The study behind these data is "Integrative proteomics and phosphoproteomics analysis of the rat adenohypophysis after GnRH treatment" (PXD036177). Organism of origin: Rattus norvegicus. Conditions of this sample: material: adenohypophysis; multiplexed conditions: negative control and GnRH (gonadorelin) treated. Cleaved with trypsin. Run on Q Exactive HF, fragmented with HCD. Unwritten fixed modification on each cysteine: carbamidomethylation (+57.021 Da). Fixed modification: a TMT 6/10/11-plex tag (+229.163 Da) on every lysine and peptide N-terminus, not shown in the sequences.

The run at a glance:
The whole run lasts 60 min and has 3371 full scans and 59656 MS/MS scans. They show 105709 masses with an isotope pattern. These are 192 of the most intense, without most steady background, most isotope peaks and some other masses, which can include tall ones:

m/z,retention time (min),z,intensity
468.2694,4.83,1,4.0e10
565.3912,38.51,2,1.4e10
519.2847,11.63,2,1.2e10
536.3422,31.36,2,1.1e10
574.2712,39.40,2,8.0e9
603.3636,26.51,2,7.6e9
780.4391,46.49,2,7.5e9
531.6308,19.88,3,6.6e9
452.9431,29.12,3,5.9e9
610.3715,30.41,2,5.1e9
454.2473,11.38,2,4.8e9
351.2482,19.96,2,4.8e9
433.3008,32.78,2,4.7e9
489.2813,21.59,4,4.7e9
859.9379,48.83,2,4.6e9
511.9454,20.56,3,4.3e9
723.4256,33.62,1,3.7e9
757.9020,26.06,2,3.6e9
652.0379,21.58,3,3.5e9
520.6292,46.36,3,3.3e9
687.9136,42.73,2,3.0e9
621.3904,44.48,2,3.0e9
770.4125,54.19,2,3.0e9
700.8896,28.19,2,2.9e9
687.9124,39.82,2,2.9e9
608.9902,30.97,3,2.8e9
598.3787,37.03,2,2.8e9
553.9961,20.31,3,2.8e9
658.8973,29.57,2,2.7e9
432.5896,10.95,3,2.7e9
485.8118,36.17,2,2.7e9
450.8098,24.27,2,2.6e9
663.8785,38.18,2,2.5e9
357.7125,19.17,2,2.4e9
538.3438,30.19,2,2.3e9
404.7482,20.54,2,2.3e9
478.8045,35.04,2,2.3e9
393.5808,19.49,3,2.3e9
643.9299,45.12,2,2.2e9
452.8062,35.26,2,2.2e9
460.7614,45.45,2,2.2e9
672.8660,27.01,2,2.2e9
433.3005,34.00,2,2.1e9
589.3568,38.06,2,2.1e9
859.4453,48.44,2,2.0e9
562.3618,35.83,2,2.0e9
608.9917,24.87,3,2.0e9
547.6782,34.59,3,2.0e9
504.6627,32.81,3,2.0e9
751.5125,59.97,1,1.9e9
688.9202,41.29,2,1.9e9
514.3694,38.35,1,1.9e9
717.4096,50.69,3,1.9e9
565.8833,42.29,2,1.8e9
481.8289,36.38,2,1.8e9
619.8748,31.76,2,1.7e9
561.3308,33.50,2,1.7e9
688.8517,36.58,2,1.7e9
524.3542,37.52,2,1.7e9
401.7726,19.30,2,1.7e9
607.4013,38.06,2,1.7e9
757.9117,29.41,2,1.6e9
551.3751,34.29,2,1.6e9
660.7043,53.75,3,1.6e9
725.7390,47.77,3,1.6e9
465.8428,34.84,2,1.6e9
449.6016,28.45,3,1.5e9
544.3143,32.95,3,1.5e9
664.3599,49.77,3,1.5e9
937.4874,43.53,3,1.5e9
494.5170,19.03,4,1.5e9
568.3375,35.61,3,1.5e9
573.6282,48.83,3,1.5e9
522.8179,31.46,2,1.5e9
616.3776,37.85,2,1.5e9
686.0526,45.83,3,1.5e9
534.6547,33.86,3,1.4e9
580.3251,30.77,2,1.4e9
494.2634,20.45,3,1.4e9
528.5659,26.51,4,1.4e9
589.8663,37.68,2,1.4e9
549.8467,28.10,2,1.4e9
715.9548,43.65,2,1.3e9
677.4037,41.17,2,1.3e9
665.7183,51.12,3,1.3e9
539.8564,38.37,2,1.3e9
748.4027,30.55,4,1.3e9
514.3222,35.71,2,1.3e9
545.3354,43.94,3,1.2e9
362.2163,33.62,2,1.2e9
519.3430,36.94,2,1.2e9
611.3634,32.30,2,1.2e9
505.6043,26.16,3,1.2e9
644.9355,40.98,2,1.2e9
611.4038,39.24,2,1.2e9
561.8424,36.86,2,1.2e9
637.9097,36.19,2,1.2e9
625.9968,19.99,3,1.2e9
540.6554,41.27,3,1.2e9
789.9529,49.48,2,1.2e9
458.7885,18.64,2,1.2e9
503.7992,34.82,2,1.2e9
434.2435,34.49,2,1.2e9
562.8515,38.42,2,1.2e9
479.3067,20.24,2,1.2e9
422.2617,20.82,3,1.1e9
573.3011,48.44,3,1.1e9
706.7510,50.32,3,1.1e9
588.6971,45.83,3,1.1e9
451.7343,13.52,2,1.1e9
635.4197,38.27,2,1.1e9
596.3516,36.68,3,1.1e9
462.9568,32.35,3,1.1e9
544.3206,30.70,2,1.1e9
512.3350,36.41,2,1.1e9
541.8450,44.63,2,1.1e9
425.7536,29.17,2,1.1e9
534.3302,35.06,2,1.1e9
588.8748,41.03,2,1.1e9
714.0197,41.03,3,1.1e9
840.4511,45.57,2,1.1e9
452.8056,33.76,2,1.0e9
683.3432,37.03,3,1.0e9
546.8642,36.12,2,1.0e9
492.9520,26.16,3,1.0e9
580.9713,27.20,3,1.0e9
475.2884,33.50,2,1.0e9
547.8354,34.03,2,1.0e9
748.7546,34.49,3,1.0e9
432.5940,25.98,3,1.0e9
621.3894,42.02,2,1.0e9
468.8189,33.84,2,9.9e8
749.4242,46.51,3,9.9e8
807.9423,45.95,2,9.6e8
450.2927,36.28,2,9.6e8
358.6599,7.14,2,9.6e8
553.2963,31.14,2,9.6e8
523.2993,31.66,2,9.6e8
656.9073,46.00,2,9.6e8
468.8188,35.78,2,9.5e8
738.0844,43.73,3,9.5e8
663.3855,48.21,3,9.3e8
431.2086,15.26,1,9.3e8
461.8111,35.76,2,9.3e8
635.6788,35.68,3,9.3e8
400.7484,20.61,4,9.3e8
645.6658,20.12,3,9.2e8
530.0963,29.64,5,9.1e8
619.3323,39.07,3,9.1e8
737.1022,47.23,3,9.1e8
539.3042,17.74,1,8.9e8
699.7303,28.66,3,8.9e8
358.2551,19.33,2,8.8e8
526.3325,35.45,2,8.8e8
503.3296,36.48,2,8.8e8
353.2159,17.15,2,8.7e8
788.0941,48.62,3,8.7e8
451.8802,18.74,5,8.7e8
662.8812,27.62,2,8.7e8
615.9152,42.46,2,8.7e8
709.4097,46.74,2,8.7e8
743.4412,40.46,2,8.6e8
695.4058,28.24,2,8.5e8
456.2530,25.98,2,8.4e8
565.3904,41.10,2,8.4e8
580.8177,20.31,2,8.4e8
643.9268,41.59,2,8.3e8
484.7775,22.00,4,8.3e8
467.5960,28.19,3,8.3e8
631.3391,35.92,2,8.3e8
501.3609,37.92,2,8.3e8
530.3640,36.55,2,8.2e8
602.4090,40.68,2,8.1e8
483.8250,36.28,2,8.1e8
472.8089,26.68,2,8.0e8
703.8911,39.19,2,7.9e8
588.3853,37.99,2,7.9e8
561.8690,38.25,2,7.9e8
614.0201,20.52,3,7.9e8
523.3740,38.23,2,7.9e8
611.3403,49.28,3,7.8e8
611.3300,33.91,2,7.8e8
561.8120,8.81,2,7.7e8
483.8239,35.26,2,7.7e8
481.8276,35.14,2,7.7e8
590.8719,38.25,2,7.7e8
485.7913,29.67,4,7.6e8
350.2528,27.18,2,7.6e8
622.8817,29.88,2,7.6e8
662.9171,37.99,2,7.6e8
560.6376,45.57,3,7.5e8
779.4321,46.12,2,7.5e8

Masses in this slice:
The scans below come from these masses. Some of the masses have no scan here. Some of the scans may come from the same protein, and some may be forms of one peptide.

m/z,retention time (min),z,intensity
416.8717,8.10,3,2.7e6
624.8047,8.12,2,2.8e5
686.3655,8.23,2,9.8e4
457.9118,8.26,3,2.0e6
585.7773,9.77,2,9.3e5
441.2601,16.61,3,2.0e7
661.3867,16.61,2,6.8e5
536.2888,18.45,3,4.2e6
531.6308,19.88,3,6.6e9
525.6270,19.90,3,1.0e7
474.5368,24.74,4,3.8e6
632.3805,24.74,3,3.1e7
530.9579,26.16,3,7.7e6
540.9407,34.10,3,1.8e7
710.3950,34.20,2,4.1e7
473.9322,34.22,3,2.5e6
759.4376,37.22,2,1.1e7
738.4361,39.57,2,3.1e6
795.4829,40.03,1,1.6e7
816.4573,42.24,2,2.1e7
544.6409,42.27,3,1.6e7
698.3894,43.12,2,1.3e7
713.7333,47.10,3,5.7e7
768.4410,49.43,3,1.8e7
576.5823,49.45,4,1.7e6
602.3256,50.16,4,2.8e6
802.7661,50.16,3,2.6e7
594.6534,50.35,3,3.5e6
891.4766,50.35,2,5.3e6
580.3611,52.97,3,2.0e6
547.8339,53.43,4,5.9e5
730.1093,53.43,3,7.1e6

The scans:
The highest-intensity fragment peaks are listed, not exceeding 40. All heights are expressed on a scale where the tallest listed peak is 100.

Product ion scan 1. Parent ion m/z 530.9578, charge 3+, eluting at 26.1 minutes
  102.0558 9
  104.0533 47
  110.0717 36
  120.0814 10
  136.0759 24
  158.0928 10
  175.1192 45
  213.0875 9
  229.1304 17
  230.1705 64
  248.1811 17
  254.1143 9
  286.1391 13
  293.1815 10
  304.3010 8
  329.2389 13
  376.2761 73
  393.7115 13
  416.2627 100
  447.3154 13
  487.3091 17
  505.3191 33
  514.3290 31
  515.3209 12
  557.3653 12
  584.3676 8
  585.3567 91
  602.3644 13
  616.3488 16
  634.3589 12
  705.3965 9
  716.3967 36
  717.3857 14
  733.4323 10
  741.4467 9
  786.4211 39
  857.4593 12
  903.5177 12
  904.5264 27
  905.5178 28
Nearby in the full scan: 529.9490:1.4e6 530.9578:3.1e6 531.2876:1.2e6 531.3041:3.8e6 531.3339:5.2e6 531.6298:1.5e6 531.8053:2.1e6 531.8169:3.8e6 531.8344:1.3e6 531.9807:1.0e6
Fragment ions: y1 376.2761, y2 505.3191, y3 634.3589, b1 329.2389, b4 585.3567, b5 716.3967, y2-H2O 487.3091, y3-H2O 616.3488, y5-H2O 786.4211, y5-H2O^2 393.7115, y6-H2O 857.4593, a4 557.3653, int(T(-18.01)E) 213.0875, E immonium 102.0558, M immonium 104.0533, cleaved tag 230.1705
Candidates, best first:
* VGQAMAST(-18.01)EEK - 75%
* VGQAMAS(-18.01)TEEK - 10%
* anything else - 15%
Localization is not certain.
Source protein: Dolichyl-diphosphooligosaccharide--protein glycosyltransferase subunit STT3A (Stt3a, A0A8I6AND0)

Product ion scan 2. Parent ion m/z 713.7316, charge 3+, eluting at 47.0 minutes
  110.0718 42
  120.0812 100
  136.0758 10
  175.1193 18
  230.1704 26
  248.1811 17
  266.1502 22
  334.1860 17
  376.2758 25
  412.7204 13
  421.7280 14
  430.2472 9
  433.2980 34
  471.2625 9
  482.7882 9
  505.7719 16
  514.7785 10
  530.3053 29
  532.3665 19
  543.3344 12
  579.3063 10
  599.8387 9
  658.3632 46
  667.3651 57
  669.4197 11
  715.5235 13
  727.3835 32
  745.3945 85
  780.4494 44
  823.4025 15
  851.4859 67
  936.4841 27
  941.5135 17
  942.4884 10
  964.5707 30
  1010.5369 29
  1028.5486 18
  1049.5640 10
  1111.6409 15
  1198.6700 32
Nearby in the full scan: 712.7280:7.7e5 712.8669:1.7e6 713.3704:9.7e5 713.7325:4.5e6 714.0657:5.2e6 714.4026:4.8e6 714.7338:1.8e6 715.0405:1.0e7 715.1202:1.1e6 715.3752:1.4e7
Fragment ions: y1 175.1193, y4 530.3053, y5 667.3651, y5^2 334.1860, y6 780.4494, y7 851.4859, y8 964.5707, y8^2 482.7882, y9 1111.6409, y10 1198.6700, y10^2 599.8387, b2 430.2472, b3 543.3344, b4 658.3632, b5 745.3945, b7 941.5135, b8 1028.5486, b5-H2O 727.3835, b8-H2O 1010.5369, H immonium 110.0718, F immonium 120.0812, cleaved tag 230.1704
Candidates, best first:
* EAIDSPVSFLALHNQIR - 99%
Source protein: Regulator of nonsense transcripts 1 (Upf1, A0A0U1RS25)

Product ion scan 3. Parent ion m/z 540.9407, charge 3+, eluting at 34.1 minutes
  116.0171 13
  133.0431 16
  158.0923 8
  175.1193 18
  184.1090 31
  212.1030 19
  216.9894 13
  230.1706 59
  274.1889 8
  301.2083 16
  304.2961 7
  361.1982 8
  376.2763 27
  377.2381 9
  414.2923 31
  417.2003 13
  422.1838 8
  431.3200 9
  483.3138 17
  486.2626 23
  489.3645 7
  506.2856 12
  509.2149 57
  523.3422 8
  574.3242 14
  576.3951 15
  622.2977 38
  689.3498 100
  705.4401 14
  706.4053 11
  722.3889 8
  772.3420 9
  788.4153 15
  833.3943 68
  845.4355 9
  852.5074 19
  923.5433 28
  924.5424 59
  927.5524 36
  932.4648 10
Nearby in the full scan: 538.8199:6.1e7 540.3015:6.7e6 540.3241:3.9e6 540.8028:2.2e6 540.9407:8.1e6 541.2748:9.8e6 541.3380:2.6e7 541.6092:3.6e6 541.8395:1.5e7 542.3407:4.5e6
Fragment ions: y1 175.1193, y3 422.1838, y4 509.2149, y5 622.2977, y8 833.3943, y8^2 417.2003, y9 932.4648, b1 301.2083, b2 414.2923, b3 574.3242, b4 689.3498, b5 788.4153, b6 845.4355, y1-NH3 158.0923, int(GT(-18.01)A) 212.1030, C(cam) immonium 133.0431, cleaved tag 230.1706
Candidates, best first:
* ALCDVGT(-18.01)AISCSR - 85%
* anything else - 15%
Source protein: Vitamin K epoxide reductase complex subunit 1 (Vkorc1, Q6TEK4)

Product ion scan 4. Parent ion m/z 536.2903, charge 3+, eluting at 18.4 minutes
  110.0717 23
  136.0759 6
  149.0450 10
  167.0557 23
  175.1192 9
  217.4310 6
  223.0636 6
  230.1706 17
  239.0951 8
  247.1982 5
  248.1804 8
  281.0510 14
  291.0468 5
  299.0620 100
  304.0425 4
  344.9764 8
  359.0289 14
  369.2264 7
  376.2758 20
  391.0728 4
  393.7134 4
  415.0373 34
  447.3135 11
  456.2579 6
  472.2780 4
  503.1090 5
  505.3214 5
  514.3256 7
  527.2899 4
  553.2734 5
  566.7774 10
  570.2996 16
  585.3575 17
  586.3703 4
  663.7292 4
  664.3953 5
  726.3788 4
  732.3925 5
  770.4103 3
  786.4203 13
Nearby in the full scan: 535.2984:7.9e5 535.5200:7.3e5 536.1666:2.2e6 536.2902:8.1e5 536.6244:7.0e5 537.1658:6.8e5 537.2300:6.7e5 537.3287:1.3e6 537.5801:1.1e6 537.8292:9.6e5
Fragment ions: y1 376.2758, y2 505.3214, b3 514.3256, b4 585.3575, b5 732.3925, y5-H2O 786.4203, y5-H2O^2 393.7134, cleaved tag 230.1706
Candidates, best first:
* VGQAM(+15.99)AST(-18.01)EEK - 45%
* VGQAM(+15.99)AS(-18.01)TEEK - 25%
* VGQAM(+15.99)ASTE(-18.01)EK - 15%
Localization is not certain.
Source protein: Dolichyl-diphosphooligosaccharide--protein glycosyltransferase subunit STT3A (Stt3a, A0A8I6AND0)

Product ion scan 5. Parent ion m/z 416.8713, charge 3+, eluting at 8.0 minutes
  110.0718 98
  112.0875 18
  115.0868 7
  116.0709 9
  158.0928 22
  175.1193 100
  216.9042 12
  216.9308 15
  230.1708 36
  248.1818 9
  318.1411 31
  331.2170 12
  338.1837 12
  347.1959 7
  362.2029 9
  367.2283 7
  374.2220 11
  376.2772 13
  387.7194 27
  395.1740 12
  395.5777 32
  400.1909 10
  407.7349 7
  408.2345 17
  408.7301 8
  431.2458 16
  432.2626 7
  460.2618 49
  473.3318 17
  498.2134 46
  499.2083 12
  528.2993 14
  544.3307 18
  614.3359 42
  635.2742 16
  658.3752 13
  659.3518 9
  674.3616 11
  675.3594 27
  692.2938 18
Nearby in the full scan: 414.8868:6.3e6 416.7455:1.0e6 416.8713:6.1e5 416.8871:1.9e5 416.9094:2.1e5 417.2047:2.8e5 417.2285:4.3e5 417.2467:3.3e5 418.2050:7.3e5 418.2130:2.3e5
Fragment ions: y1 175.1193, y2 338.1837, y3 498.2134, y4 635.2742, y4^2 318.1411, y5 692.2938, y6^2 395.1740, b1 331.2170, b2 460.2618, b4 614.3359, y1-NH3 158.0928, a2 432.2626, H immonium 110.0718, R-NH3 immonium 112.0875, cleaved tag 230.1708
Candidates, best first:
* TEPGHCYR - 99%
Source protein: DEAH-box helicase 37 (Dhx37, A0ABK0LZ73)

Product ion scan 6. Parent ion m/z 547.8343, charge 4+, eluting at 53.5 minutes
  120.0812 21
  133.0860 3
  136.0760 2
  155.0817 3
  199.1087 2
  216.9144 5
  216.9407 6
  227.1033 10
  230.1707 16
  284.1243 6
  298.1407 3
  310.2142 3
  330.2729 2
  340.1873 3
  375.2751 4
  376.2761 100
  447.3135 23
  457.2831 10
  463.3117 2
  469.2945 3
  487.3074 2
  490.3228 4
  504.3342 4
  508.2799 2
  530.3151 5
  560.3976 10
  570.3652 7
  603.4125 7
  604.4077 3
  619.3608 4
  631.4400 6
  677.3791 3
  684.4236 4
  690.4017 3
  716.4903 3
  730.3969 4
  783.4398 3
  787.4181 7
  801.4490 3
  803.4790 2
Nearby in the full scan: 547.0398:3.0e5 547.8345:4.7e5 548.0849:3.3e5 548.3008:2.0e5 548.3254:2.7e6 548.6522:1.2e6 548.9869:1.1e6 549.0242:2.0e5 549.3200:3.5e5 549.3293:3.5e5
Fragment ions: y1 376.2761, y2 504.3342, y3 619.3608, y4 690.4017, y5 803.4790, b2 490.3228, b3 603.4125, b4 716.4903, y2-NH3 487.3074, F immonium 120.0812, cleaved tag 230.1707
Candidates, best first:
* IFLLTNNNLLLADQK - 99%
Source protein: Unconventional myosin-Ib (Myo1b, Q05096)

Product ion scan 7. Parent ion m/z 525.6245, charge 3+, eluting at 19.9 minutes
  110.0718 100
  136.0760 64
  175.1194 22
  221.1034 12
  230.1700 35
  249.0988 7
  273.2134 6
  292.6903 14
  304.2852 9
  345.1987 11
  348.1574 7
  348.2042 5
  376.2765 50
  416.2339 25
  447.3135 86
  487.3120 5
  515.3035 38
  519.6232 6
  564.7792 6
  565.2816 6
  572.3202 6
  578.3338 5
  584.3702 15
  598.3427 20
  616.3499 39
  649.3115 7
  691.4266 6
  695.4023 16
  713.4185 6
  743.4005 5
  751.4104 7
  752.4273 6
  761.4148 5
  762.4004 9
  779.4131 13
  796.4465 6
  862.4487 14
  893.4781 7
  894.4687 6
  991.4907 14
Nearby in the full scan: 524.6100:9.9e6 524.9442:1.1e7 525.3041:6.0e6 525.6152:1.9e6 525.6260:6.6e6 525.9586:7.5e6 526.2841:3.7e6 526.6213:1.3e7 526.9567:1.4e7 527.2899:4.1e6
Fragment ions: y1 376.2765, y2 447.3135, y3 584.3702, y3^2 292.6903, y4 713.4185, y5 796.4465, b1 345.1987, b2 416.2339, b3 515.3035, b4 616.3499, b5 779.4131, b6 862.4487, b7 991.4907, b8^2 564.7792, y4-H2O 695.4023, y4-H2O^2 348.2042, b4-H2O 598.3427, a3 487.3120, precursor-H2O^3 519.6232, int(TYT(-18.01)) 348.1574, H immonium 110.0718, Y immonium 136.0760, cleaved tag 230.1700, b8^2 13C 565.2816
Candidates, best first:
* DAVTYT(-18.01)EHAK - 65%
* DAVTYTE(-18.01)HAK - 25%
Localization is not certain.
Source protein: Histone H4 (H4c2, P62804)

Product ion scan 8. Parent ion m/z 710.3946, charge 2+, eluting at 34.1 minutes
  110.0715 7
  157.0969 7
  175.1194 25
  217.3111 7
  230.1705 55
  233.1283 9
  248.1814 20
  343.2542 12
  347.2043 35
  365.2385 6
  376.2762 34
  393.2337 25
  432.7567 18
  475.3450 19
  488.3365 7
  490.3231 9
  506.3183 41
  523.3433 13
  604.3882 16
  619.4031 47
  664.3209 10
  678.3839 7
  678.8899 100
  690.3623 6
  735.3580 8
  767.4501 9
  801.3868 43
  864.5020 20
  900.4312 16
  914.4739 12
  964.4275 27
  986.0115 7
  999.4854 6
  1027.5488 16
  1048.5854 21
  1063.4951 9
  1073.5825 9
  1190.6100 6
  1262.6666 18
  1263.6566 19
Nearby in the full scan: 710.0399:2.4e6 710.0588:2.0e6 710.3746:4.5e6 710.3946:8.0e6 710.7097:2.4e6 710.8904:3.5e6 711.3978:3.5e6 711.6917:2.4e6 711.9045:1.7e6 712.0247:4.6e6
Fragment ions: y1 175.1194, y3 347.2043, y8 801.3868, y9 914.4739, y10 1027.5488, b1 393.2337, b2 506.3183, b3 619.4031, b8 1073.5825, a1 365.2385, cleaved tag 230.1705
Candidates, best first:
* YLIPNAGDATR - 99%
Source protein: TBC1 domain family member 23 (Tbc1d23, D4AAH9)

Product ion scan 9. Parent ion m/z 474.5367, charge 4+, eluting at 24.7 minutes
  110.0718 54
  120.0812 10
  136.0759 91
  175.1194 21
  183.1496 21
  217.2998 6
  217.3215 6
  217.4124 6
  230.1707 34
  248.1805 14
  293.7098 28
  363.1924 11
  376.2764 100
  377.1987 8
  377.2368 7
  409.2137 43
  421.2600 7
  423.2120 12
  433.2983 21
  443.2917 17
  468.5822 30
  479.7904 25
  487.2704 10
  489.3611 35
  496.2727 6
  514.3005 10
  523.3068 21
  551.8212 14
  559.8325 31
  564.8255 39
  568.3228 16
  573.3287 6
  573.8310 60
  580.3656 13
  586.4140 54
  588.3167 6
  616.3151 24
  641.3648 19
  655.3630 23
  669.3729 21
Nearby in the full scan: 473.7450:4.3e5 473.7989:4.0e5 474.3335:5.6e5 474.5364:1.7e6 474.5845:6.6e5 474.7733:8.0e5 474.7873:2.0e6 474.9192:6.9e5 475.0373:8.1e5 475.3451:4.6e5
Fragment ions: y1 376.2764, y2 489.3611, y3 586.4140, y3^2 293.7098, b4^2 479.7904, b5^2 523.3068, b6^2 573.8310, b7^2 655.3630, b5-H2O^2 514.3005, b6-H2O^2 564.8255, Y immonium 136.0759, cleaved tag 230.1707
Candidates, best first:
* KQQDSTYPIK - 99%
Source protein: Dolichyl-diphosphooligosaccharide--protein glycosyltransferase subunit STT3A (Stt3a, A0A8I6AND0)
Further peaks fit a co-eluting peptide: EQEHTFVFR, charge 3, m/z 474.59; its peaks: y1 175.1194, y3 421.2600, b2 487.2704, y4 568.3228, b3 616.3151, y5 669.3729

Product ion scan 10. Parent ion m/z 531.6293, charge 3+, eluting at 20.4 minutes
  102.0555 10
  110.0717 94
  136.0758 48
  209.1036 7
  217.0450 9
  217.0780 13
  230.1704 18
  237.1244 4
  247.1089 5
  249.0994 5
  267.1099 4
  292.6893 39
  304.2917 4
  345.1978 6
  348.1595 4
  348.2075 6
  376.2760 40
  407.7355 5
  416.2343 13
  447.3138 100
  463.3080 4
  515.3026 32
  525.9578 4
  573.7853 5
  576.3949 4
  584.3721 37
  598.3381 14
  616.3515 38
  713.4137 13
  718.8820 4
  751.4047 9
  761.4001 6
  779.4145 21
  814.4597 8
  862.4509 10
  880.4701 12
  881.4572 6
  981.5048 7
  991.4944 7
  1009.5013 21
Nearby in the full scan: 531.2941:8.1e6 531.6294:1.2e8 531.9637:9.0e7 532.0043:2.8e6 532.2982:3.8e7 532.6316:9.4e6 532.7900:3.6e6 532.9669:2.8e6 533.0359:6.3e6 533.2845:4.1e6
Fragment ions: y1 376.2760, y2 447.3138, y3 584.3721, y3^2 292.6893, y4 713.4137, y5 814.4597, y5^2 407.7355, b1 345.1978, b2 416.2343, b3 515.3026, b4 616.3515, b5 779.4145, b6 880.4701, b7 1009.5013, b8^2 573.7853, y4-H2O^2 348.2075, b4-H2O 598.3381, b5-H2O 761.4001, b6-H2O 862.4509, b7-H2O 991.4944, a7 981.5048, precursor-NH3^3 525.9578, int(HA) 209.1036, int(EH-H2O) 249.0994, int(EH) 267.1099, E immonium 102.0555, H immonium 110.0717, Y immonium 136.0758, cleaved tag 230.1704
Candidates, best first:
* DAVTYTEHAK - 99%
Source protein: Histone H4 (H4c2, P62804)

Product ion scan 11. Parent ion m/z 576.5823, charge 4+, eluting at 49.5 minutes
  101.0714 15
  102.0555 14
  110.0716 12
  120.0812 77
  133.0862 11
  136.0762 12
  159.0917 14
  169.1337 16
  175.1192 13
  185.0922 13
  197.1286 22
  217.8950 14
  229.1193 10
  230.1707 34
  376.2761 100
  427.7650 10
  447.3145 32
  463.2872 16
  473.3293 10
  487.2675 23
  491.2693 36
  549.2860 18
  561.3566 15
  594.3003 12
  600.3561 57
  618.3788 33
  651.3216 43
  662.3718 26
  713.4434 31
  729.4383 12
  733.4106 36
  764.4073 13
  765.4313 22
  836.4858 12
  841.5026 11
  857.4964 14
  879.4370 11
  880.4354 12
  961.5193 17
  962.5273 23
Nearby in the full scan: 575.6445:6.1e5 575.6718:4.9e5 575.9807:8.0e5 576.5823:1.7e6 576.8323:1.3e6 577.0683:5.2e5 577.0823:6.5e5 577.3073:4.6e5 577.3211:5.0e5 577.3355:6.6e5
Fragment ions: y1 376.2761, y2 447.3145, y3 561.3566, y4 618.3788, y6 836.4858, b2 487.2675, b3 600.3561, b4 713.4434, b5 841.5026, int(PV-CO) 169.1337, int(PV) 197.1286, Q immonium 101.0714, E immonium 102.0555, F immonium 120.0812, cleaved tag 230.1707
Candidates, best first:
* EQLLQSTPVLEAFGNAK - 99%
Source protein: Unconventional myosin-Ib (Myo1b, Q05096)

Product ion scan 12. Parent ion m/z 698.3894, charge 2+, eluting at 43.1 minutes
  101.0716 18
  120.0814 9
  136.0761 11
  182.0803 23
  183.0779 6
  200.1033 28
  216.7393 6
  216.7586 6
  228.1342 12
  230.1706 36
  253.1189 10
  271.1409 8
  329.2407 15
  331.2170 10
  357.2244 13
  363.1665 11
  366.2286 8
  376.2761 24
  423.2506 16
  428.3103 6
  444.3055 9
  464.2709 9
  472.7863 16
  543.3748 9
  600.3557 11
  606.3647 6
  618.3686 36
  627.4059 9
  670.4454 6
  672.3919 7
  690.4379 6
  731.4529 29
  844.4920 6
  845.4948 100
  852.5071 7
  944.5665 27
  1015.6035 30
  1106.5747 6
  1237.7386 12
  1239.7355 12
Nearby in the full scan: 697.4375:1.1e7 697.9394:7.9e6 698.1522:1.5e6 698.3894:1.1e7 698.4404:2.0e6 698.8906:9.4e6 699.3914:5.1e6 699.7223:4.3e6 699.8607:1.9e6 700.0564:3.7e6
Fragment ions: y1 182.0803, y2 253.1189, b1 329.2407, b4 618.3686, b5 731.4529, b6 845.4948, b7 944.5665, b8 1015.6035, y3-H2O 363.1665, b4-H2O 600.3557, int(AQ) 200.1033, int(LN) 228.1342, int(AQA) 271.1409, Q immonium 101.0716, Y immonium 136.0761, cleaved tag 230.1706
Candidates, best first:
* VSTTLNVAQAY - 99%
Source protein: Unconventional myosin-Ib (Myo1b, Q05096)

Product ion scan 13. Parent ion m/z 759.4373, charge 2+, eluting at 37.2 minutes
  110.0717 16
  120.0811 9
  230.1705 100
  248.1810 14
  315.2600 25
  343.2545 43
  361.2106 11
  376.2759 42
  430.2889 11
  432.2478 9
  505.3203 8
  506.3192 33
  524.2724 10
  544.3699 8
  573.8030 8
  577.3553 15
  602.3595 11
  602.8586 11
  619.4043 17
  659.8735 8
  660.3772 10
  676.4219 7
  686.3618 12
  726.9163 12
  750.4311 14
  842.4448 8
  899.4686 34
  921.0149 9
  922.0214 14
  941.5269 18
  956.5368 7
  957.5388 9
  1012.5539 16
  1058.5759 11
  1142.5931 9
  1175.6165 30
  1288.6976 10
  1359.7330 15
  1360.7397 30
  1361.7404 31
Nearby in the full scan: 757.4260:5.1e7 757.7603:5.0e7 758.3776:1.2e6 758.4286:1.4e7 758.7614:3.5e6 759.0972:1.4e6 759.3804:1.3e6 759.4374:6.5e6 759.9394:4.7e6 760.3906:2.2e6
Fragment ions: y1 376.2759, y2 505.3203, y5 842.4448, y6 899.4686, y7 1012.5539, y8 1175.6165, b1 343.2545, b2 506.3192, b3 619.4043, b4 676.4219, b8 1142.5931, a1 315.2600, precursor-H2O^2 750.4311, cleaved tag 230.1705
Candidates, best first:
* IYIGSSYEK - 99%
Source protein: Carboxypeptidase B2 (Cpb2, Q9EQV9)

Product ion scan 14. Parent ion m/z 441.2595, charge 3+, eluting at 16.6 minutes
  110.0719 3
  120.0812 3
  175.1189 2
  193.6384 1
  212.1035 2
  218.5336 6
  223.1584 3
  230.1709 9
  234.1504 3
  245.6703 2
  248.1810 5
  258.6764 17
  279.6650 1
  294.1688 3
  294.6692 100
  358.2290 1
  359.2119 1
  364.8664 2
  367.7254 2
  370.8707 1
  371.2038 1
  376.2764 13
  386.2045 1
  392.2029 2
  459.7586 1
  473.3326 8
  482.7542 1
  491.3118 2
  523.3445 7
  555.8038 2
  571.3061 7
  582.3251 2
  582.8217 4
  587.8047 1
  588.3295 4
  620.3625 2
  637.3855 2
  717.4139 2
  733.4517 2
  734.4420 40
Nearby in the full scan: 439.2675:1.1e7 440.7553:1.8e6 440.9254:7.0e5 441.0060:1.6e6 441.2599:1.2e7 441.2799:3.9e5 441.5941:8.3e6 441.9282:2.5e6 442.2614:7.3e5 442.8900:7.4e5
Fragment ions: y1 376.2764, y2 523.3445, y3 637.3855, y4 734.4420, y4^2 367.7254, b1^2 193.6384, b3 588.3295, b3^2 294.6692, y3-NH3 620.3625, y4-NH3 717.4139, y4-NH3^2 359.2119, b3-NH3 571.3061, int(PN) 212.1035, F immonium 120.0812, cleaved tag 230.1709
Candidates, best first:
* RSDPNFK - 99%
Source protein: Mitochondrial import receptor subunit TOM20 homolog (Tomm20, Q62760)

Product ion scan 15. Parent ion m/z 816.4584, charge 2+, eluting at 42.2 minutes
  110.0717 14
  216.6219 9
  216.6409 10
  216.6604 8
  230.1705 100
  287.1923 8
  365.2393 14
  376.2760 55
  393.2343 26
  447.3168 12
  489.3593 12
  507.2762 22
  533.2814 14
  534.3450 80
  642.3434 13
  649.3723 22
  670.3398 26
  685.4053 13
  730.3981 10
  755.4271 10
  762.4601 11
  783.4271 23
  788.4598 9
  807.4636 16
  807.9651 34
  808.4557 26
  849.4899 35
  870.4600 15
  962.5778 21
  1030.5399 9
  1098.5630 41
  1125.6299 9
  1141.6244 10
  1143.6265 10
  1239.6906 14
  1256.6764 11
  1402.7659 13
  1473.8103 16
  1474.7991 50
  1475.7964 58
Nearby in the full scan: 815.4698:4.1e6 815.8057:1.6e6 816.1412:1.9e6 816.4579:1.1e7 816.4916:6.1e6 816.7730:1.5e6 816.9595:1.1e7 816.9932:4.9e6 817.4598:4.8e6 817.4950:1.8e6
Fragment ions: y1 376.2760, y2 447.3168, y3 534.3450, y4 649.3723, y5 762.4601, y6 849.4899, y7 962.5778, y8 1125.6299, y9 1239.6906, b1 393.2343, b2 507.2762, b3 670.3398, b4 783.4271, b5 870.4600, b7 1098.5630, a1 365.2393, a3 642.3434, a4 755.4271, precursor-H2O^2 807.4636, cleaved tag 230.1705
Candidates, best first:
* YNYLSLDSAK - 99%
Source protein: Unconventional myosin-Ib (Myo1b, Q05096)

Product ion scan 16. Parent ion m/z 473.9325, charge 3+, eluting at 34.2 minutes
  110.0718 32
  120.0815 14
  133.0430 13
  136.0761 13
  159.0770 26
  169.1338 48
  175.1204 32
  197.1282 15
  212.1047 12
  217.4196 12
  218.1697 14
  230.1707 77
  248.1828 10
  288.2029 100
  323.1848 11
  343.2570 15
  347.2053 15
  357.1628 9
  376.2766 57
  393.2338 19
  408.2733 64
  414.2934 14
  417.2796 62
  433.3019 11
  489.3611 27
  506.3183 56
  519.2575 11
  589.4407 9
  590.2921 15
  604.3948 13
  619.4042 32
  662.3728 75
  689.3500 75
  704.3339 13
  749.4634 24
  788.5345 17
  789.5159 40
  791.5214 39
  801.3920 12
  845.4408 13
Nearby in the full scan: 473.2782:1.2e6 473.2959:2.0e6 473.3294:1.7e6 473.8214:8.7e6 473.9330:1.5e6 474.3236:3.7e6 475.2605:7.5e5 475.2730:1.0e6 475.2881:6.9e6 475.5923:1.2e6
Same neutral mass as scan 8, in a different charge state and at about the same time. The peaks in common include scan 8's b1, b2, b3, y1, y3 and y8.
Fragment ions: y1 175.1204, y3 347.2053, y5 519.2575, y6 590.2921, y7 704.3339, y8 801.3920, b1 393.2338, b2 506.3183, b3 619.4042, Y immonium 136.0761, cleaved tag 230.1707
Candidates, best first:
* YLIPNAGDATR - 99%
Source protein: TBC1 domain family member 23 (Tbc1d23, D4AAH9)

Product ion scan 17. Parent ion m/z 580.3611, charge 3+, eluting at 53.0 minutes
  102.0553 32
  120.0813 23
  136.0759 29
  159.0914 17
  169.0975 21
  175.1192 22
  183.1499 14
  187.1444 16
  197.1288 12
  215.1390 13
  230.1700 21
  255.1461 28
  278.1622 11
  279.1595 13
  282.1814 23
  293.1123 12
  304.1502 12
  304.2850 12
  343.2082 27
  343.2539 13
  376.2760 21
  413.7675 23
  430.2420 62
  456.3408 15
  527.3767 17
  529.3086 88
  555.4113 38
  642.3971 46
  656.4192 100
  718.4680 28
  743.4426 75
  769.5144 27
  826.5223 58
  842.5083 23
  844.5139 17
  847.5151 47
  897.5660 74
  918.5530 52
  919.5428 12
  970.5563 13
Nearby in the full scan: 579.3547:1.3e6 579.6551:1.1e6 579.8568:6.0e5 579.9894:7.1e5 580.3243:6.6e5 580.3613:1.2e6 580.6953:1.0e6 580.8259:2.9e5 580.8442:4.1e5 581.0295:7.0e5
Fragment ions: y1 175.1192, y3 343.2082, y4 430.2420, y5 529.3086, y6 642.3971, y7 743.4426, y8 842.5083, y10 970.5563, b1 343.2539, b2 456.3408, b3 527.3767, b4 656.4192, b5 769.5144, b6 826.5223, b7 897.5660, y2-NH3 255.1461, int(AP) 169.0975, int(TL-CO) 187.1444, int(TL-H2O) 197.1288, int(TL) 215.1390, E immonium 102.0553, cleaved tag 230.1700
Candidates, best first:
* LLAEIGAVTLVSAPR - 99%
Source protein: tRNA-splicing endonuclease subunit Sen34 (Tsen34, A0ABK0L8H2)

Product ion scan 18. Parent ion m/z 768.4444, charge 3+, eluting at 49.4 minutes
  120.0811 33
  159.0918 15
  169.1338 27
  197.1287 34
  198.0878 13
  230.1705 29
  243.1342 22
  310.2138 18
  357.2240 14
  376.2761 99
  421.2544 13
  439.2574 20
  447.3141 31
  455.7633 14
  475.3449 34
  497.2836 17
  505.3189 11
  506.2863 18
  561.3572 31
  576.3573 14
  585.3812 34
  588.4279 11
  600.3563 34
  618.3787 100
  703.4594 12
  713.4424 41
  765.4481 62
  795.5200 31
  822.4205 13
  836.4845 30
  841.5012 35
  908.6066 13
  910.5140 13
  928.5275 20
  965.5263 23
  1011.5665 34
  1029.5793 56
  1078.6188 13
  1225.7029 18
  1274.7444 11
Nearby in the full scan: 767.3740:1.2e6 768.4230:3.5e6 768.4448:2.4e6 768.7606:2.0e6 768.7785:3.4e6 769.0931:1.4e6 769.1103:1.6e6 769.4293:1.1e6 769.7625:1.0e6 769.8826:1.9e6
Same neutral mass as scan 11, in a different charge state and at about the same time. The peaks in common include scan 11's b3, b4, b5, y1, y2, y3, y4 and y6.
Fragment ions: y1 376.2761, y2 447.3141, y3 561.3572, y4 618.3787, y5 765.4481, y6 836.4845, y7 965.5263, y8 1078.6188, y10 1274.7444, b3 600.3563, b4 713.4424, b5 841.5012, b6 928.5275, b7 1029.5793, b9 1225.7029, b6-H2O 910.5140, b7-H2O 1011.5665, int(PV-CO) 169.1338, int(PV) 197.1287, int(LE) 243.1342, int(PVL) 310.2138, int(PVLE) 439.2574, F immonium 120.0811, cleaved tag 230.1705
Candidates, best first:
* EQLLQSTPVLEAFGNAK - 90%
Source protein: Unconventional myosin-Ib (Myo1b, Q05096)
Further peaks fit a co-eluting peptide: EILPLIEDSSNCDIVK, charge 3, m/z 768.43; its peaks: y2 475.3449, b3 585.3812, y3 588.4279, y4 703.4594, b5 795.5200, b6 908.6066

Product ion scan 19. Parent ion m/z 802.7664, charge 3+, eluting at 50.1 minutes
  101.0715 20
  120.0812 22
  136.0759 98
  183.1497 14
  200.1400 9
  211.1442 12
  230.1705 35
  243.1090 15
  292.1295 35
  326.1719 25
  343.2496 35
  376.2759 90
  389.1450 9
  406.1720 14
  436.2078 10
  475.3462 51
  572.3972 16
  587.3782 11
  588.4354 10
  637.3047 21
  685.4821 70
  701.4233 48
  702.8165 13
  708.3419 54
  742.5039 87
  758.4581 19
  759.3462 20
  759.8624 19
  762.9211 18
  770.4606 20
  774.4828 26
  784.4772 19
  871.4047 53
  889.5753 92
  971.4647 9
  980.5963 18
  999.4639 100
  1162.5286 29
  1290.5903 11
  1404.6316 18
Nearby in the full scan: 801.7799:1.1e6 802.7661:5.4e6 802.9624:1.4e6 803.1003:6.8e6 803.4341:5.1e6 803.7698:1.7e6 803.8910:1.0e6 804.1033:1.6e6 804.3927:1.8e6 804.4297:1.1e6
Fragment ions: y1 376.2759, y2 475.3462, y3 588.4354, y4 685.4821, y5 742.5039, y6 889.5753, b3 637.3047, b4 708.3419, b5 871.4047, b6 999.4639, b7 1162.5286, b8 1290.5903, b9 1404.6316, a6 971.4647, int(PL-CO) 183.1497, int(PL) 211.1442, int(QN) 243.1090, int(YQ) 292.1295, int(YQN) 406.1720, Q immonium 101.0715, F immonium 120.0812, Y immonium 136.0759, cleaved tag 230.1705
Candidates, best first:
* YEDAYQYQNIFGPLVK - 99%
Source protein: Regulator of nonsense transcripts 1 (Upf1, A0A0U1RS25)

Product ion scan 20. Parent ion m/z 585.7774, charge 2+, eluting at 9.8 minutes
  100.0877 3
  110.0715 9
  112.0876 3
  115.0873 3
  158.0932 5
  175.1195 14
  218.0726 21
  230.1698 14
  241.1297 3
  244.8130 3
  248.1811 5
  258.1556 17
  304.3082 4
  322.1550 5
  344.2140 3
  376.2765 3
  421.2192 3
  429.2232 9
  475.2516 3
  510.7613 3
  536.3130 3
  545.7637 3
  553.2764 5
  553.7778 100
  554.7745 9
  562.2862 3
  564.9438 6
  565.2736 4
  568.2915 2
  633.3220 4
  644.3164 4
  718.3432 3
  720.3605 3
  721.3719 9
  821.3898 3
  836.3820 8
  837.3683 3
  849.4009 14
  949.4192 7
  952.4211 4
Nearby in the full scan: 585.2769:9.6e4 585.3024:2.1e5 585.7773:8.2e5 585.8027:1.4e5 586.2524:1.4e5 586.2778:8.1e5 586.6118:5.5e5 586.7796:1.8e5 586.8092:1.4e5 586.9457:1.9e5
Fragment ions: y1 175.1195, y2 322.1550, b1 344.2140, b2 475.2516, b3 562.2862, b4 633.3220, b5 720.3605, b6 849.4009, y1-NH3 158.0932, y2-CH4SO 258.1556, precursor-CH4SO^2 553.7778, R-NH3 immonium 112.0876, cleaved tag 230.1698
Candidates, best first:
* NMSASEM(+15.99)R - 99%
Source protein: Spastin (Spast, B2RYN7)

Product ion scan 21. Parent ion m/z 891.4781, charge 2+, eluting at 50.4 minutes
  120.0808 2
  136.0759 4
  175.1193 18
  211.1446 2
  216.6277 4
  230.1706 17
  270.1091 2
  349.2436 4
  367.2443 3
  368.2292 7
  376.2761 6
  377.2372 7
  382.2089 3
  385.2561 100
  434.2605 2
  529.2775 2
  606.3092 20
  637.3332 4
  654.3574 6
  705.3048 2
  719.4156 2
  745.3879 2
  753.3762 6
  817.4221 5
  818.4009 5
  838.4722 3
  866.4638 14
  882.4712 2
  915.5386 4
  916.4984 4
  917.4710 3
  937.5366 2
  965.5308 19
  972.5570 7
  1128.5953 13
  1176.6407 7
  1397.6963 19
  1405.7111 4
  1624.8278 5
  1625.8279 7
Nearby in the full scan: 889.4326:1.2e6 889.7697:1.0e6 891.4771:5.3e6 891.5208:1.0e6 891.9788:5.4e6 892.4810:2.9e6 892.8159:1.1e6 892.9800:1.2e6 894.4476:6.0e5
Fragment ions: y1 175.1193, y3 385.2561, y6 654.3574, y7 817.4221, y8 916.4984, y10 1176.6407, y13 1405.7111, b1 377.2372, b2 434.2605, b4 606.3092, b5 753.3762, b6 866.4638, b7 965.5308, b8 1128.5953, b11 1397.6963, y3-H2O 367.2443, y3-NH3 368.2292, y6-NH3 637.3332, a1 349.2436, a6 838.4722, a7 937.5366, precursor-H2O^2 882.4712, int(PL) 211.1446, int(PGD) 270.1091, F immonium 120.0808, Y immonium 136.0759, cleaved tag 230.1706
Candidates, best first:
* FGGDFLVYPGDPLR - 99%
Source protein: tRNA-splicing endonuclease subunit Sen34 (Tsen34, A0ABK0L8H2)

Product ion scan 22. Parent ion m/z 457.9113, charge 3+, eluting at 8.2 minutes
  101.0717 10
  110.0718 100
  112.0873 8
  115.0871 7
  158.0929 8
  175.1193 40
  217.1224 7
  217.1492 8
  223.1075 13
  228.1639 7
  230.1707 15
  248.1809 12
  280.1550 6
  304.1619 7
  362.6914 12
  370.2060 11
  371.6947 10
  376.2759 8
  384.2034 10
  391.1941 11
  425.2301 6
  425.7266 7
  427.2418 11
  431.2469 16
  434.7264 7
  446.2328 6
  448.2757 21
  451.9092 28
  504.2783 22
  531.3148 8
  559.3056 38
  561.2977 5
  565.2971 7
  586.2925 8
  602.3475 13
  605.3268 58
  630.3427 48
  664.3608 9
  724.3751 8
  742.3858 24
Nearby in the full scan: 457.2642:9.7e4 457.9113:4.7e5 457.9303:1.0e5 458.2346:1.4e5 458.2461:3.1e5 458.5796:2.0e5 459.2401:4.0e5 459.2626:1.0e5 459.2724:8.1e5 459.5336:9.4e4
Fragment ions: y1 175.1193, y2 304.1619, y3 391.1941, y4 504.2783, y5 605.3268, y6 742.3858, y6^2 371.6947, b2 431.2469, b3 559.3056, b4 630.3427, b5^2 384.2034, b6^2 434.7264, y1-NH3 158.0929, y6-H2O 724.3751, y6-H2O^2 362.6914, b6-H2O^2 425.7266, a3 531.3148, a4 602.3475, precursor-H2O^3 451.9092, Q immonium 101.0717, H immonium 110.0718, R-NH3 immonium 112.0873, cleaved tag 230.1707
Candidates, best first:
* SNQAHTLSER - 99%
Source protein: Inhibitor of Bruton tyrosine kinase (Ibtk, A0A8I5ZUJ7)

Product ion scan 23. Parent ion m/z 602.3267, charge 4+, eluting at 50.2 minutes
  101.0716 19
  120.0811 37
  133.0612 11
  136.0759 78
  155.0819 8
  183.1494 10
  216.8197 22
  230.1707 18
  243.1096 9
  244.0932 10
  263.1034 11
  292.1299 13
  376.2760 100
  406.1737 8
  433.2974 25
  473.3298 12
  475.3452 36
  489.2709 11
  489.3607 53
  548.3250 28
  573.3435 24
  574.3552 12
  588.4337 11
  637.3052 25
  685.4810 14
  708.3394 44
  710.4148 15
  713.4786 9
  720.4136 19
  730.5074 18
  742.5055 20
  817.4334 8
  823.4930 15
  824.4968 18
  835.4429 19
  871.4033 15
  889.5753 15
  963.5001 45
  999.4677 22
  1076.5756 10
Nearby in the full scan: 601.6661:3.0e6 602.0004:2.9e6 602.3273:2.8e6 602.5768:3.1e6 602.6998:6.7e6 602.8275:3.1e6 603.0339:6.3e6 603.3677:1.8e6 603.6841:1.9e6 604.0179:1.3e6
Same neutral mass as scan 19, at another charge and at about the same time. The peaks in common include scan 19's b5, b6, y1, y2, y3, y4, y5 and y6.
Fragment ions: y1 376.2760, y2 475.3452, y3 588.4337, y4 685.4810, y5 742.5055, y6 889.5753, b3 637.3052, b4 708.3394, b5 871.4033, b6 999.4677, int(GP) 155.0819, int(QN) 243.1096, int(YQ) 292.1299, int(YQN) 406.1737, Q immonium 101.0716, F immonium 120.0811, Y immonium 136.0759, cleaved tag 230.1707
Candidates, best first:
* YEDAYQYQNIFGPLVK - 99%
Source protein: Regulator of nonsense transcripts 1 (Upf1, A0A0U1RS25)
Further peaks fit a co-eluting peptide: ELTFDQLQLLK, charge 3, m/z 602.70; its peaks: y2 489.3607, b3 573.3435, b4 720.4136, y4 730.5074, b5 835.4429, b6 963.5001

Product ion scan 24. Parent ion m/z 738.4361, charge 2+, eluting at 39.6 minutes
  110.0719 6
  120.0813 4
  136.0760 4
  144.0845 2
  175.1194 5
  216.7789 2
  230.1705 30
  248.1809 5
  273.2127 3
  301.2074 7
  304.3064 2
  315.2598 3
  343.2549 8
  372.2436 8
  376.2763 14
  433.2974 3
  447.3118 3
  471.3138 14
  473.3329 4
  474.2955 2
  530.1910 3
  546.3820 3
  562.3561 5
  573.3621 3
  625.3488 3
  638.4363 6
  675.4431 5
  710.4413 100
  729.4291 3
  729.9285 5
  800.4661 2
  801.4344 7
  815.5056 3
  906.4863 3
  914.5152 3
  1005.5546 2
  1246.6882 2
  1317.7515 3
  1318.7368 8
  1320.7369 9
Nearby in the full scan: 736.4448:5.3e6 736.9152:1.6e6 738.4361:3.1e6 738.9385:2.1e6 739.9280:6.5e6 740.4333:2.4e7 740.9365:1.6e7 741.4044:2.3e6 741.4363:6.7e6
Fragment ions: y1 376.2763, y2 562.3561, y3 675.4431, y6 1005.5546, b1 343.2549, b2 471.3138, b5 801.4344, b6 914.5152, a1 315.2598, precursor-H2O^2 729.4291, precursor-NH3^2 729.9285, cleaved tag 230.1705
Candidates, best first:
* LQQSDIWK - 99%
Source protein: Heparan sulfate 2-O-sulfotransferase 1 (Hs2st1, G3V7N0)

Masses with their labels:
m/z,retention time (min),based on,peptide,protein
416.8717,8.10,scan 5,TEPGHCYR,Dhx37
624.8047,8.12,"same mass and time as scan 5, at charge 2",TEPGHCYR,Dhx37
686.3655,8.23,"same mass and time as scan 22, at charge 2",SNQAHTLSER,Ibtk
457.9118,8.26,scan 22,SNQAHTLSER,Ibtk
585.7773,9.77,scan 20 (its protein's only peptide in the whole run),NMSASEM(+15.99)R,Spast (rests on one peptide)
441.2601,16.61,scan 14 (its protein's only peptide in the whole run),RSDPNFK,Tomm20 (rests on one peptide)
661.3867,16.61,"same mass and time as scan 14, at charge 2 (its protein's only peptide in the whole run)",RSDPNFK,Tomm20 (rests on one peptide)
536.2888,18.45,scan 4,VGQAM(+15.99)AST(-18.01)EEK (site uncertain),Stt3a
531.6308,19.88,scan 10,DAVTYTEHAK,H4c2
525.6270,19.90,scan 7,DAVTYT(-18.01)EHAK (site uncertain),H4c2
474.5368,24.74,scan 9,KQQDSTYPIK,Stt3a
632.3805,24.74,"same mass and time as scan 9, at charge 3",KQQDSTYPIK,Stt3a
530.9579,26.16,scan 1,VGQAMAST(-18.01)EEK (site uncertain),Stt3a
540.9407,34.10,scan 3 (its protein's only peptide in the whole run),ALCDVGT(-18.01)AISCSR,Vkorc1 (rests on one peptide)
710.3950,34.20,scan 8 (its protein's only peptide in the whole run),YLIPNAGDATR,Tbc1d23 (rests on one peptide)
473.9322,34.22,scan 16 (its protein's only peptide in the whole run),YLIPNAGDATR,Tbc1d23 (rests on one peptide)
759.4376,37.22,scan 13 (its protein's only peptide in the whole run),IYIGSSYEK,Cpb2 (rests on one peptide)
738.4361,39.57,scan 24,LQQSDIWK,Hs2st1
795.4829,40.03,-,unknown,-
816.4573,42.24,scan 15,YNYLSLDSAK,Myo1b
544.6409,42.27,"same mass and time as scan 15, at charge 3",YNYLSLDSAK,Myo1b
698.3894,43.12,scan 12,VSTTLNVAQAY,Myo1b
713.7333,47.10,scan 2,EAIDSPVSFLALHNQIR,Upf1
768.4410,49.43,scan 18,EQLLQSTPVLEAFGNAK,Myo1b
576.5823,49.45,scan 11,EQLLQSTPVLEAFGNAK,Myo1b
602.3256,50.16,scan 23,YEDAYQYQNIFGPLVK,Upf1
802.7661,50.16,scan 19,YEDAYQYQNIFGPLVK,Upf1
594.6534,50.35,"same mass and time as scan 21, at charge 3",FGGDFLVYPGDPLR,Tsen34
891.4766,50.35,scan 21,FGGDFLVYPGDPLR,Tsen34
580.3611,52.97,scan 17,LLAEIGAVTLVSAPR,Tsen34
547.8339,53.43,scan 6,IFLLTNNNLLLADQK,Myo1b
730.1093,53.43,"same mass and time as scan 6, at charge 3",IFLLTNNNLLLADQK,Myo1b

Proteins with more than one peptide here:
- Scans 1, 4 and 9: 2 peptides of Dolichyl-diphosphooligosaccharide--protein glycosyltransferase subunit STT3A (Stt3a, A0A8I6AND0). These scans cover residues 492-501 and 603-613 of its 753 residues.
- Scans 2, 19 and 23: 2 peptides of Regulator of nonsense transcripts 1 (Upf1, A0A0U1RS25). These scans cover residues 291-306 and 556-572 of its 1124 residues.
- Scans 6, 11, 12, 15 and 18: 4 peptides of Unconventional myosin-Ib (Myo1b, Q05096). These scans cover residues 140-156, 232-241, 336-346 and 1007-1021 of its 1136 residues.
- Scans 17 and 21: 2 peptides of tRNA-splicing endonuclease subunit Sen34 (Tsen34, A0ABK0L8H2). These scans cover residues 76-90 and 259-272 of its 329 residues.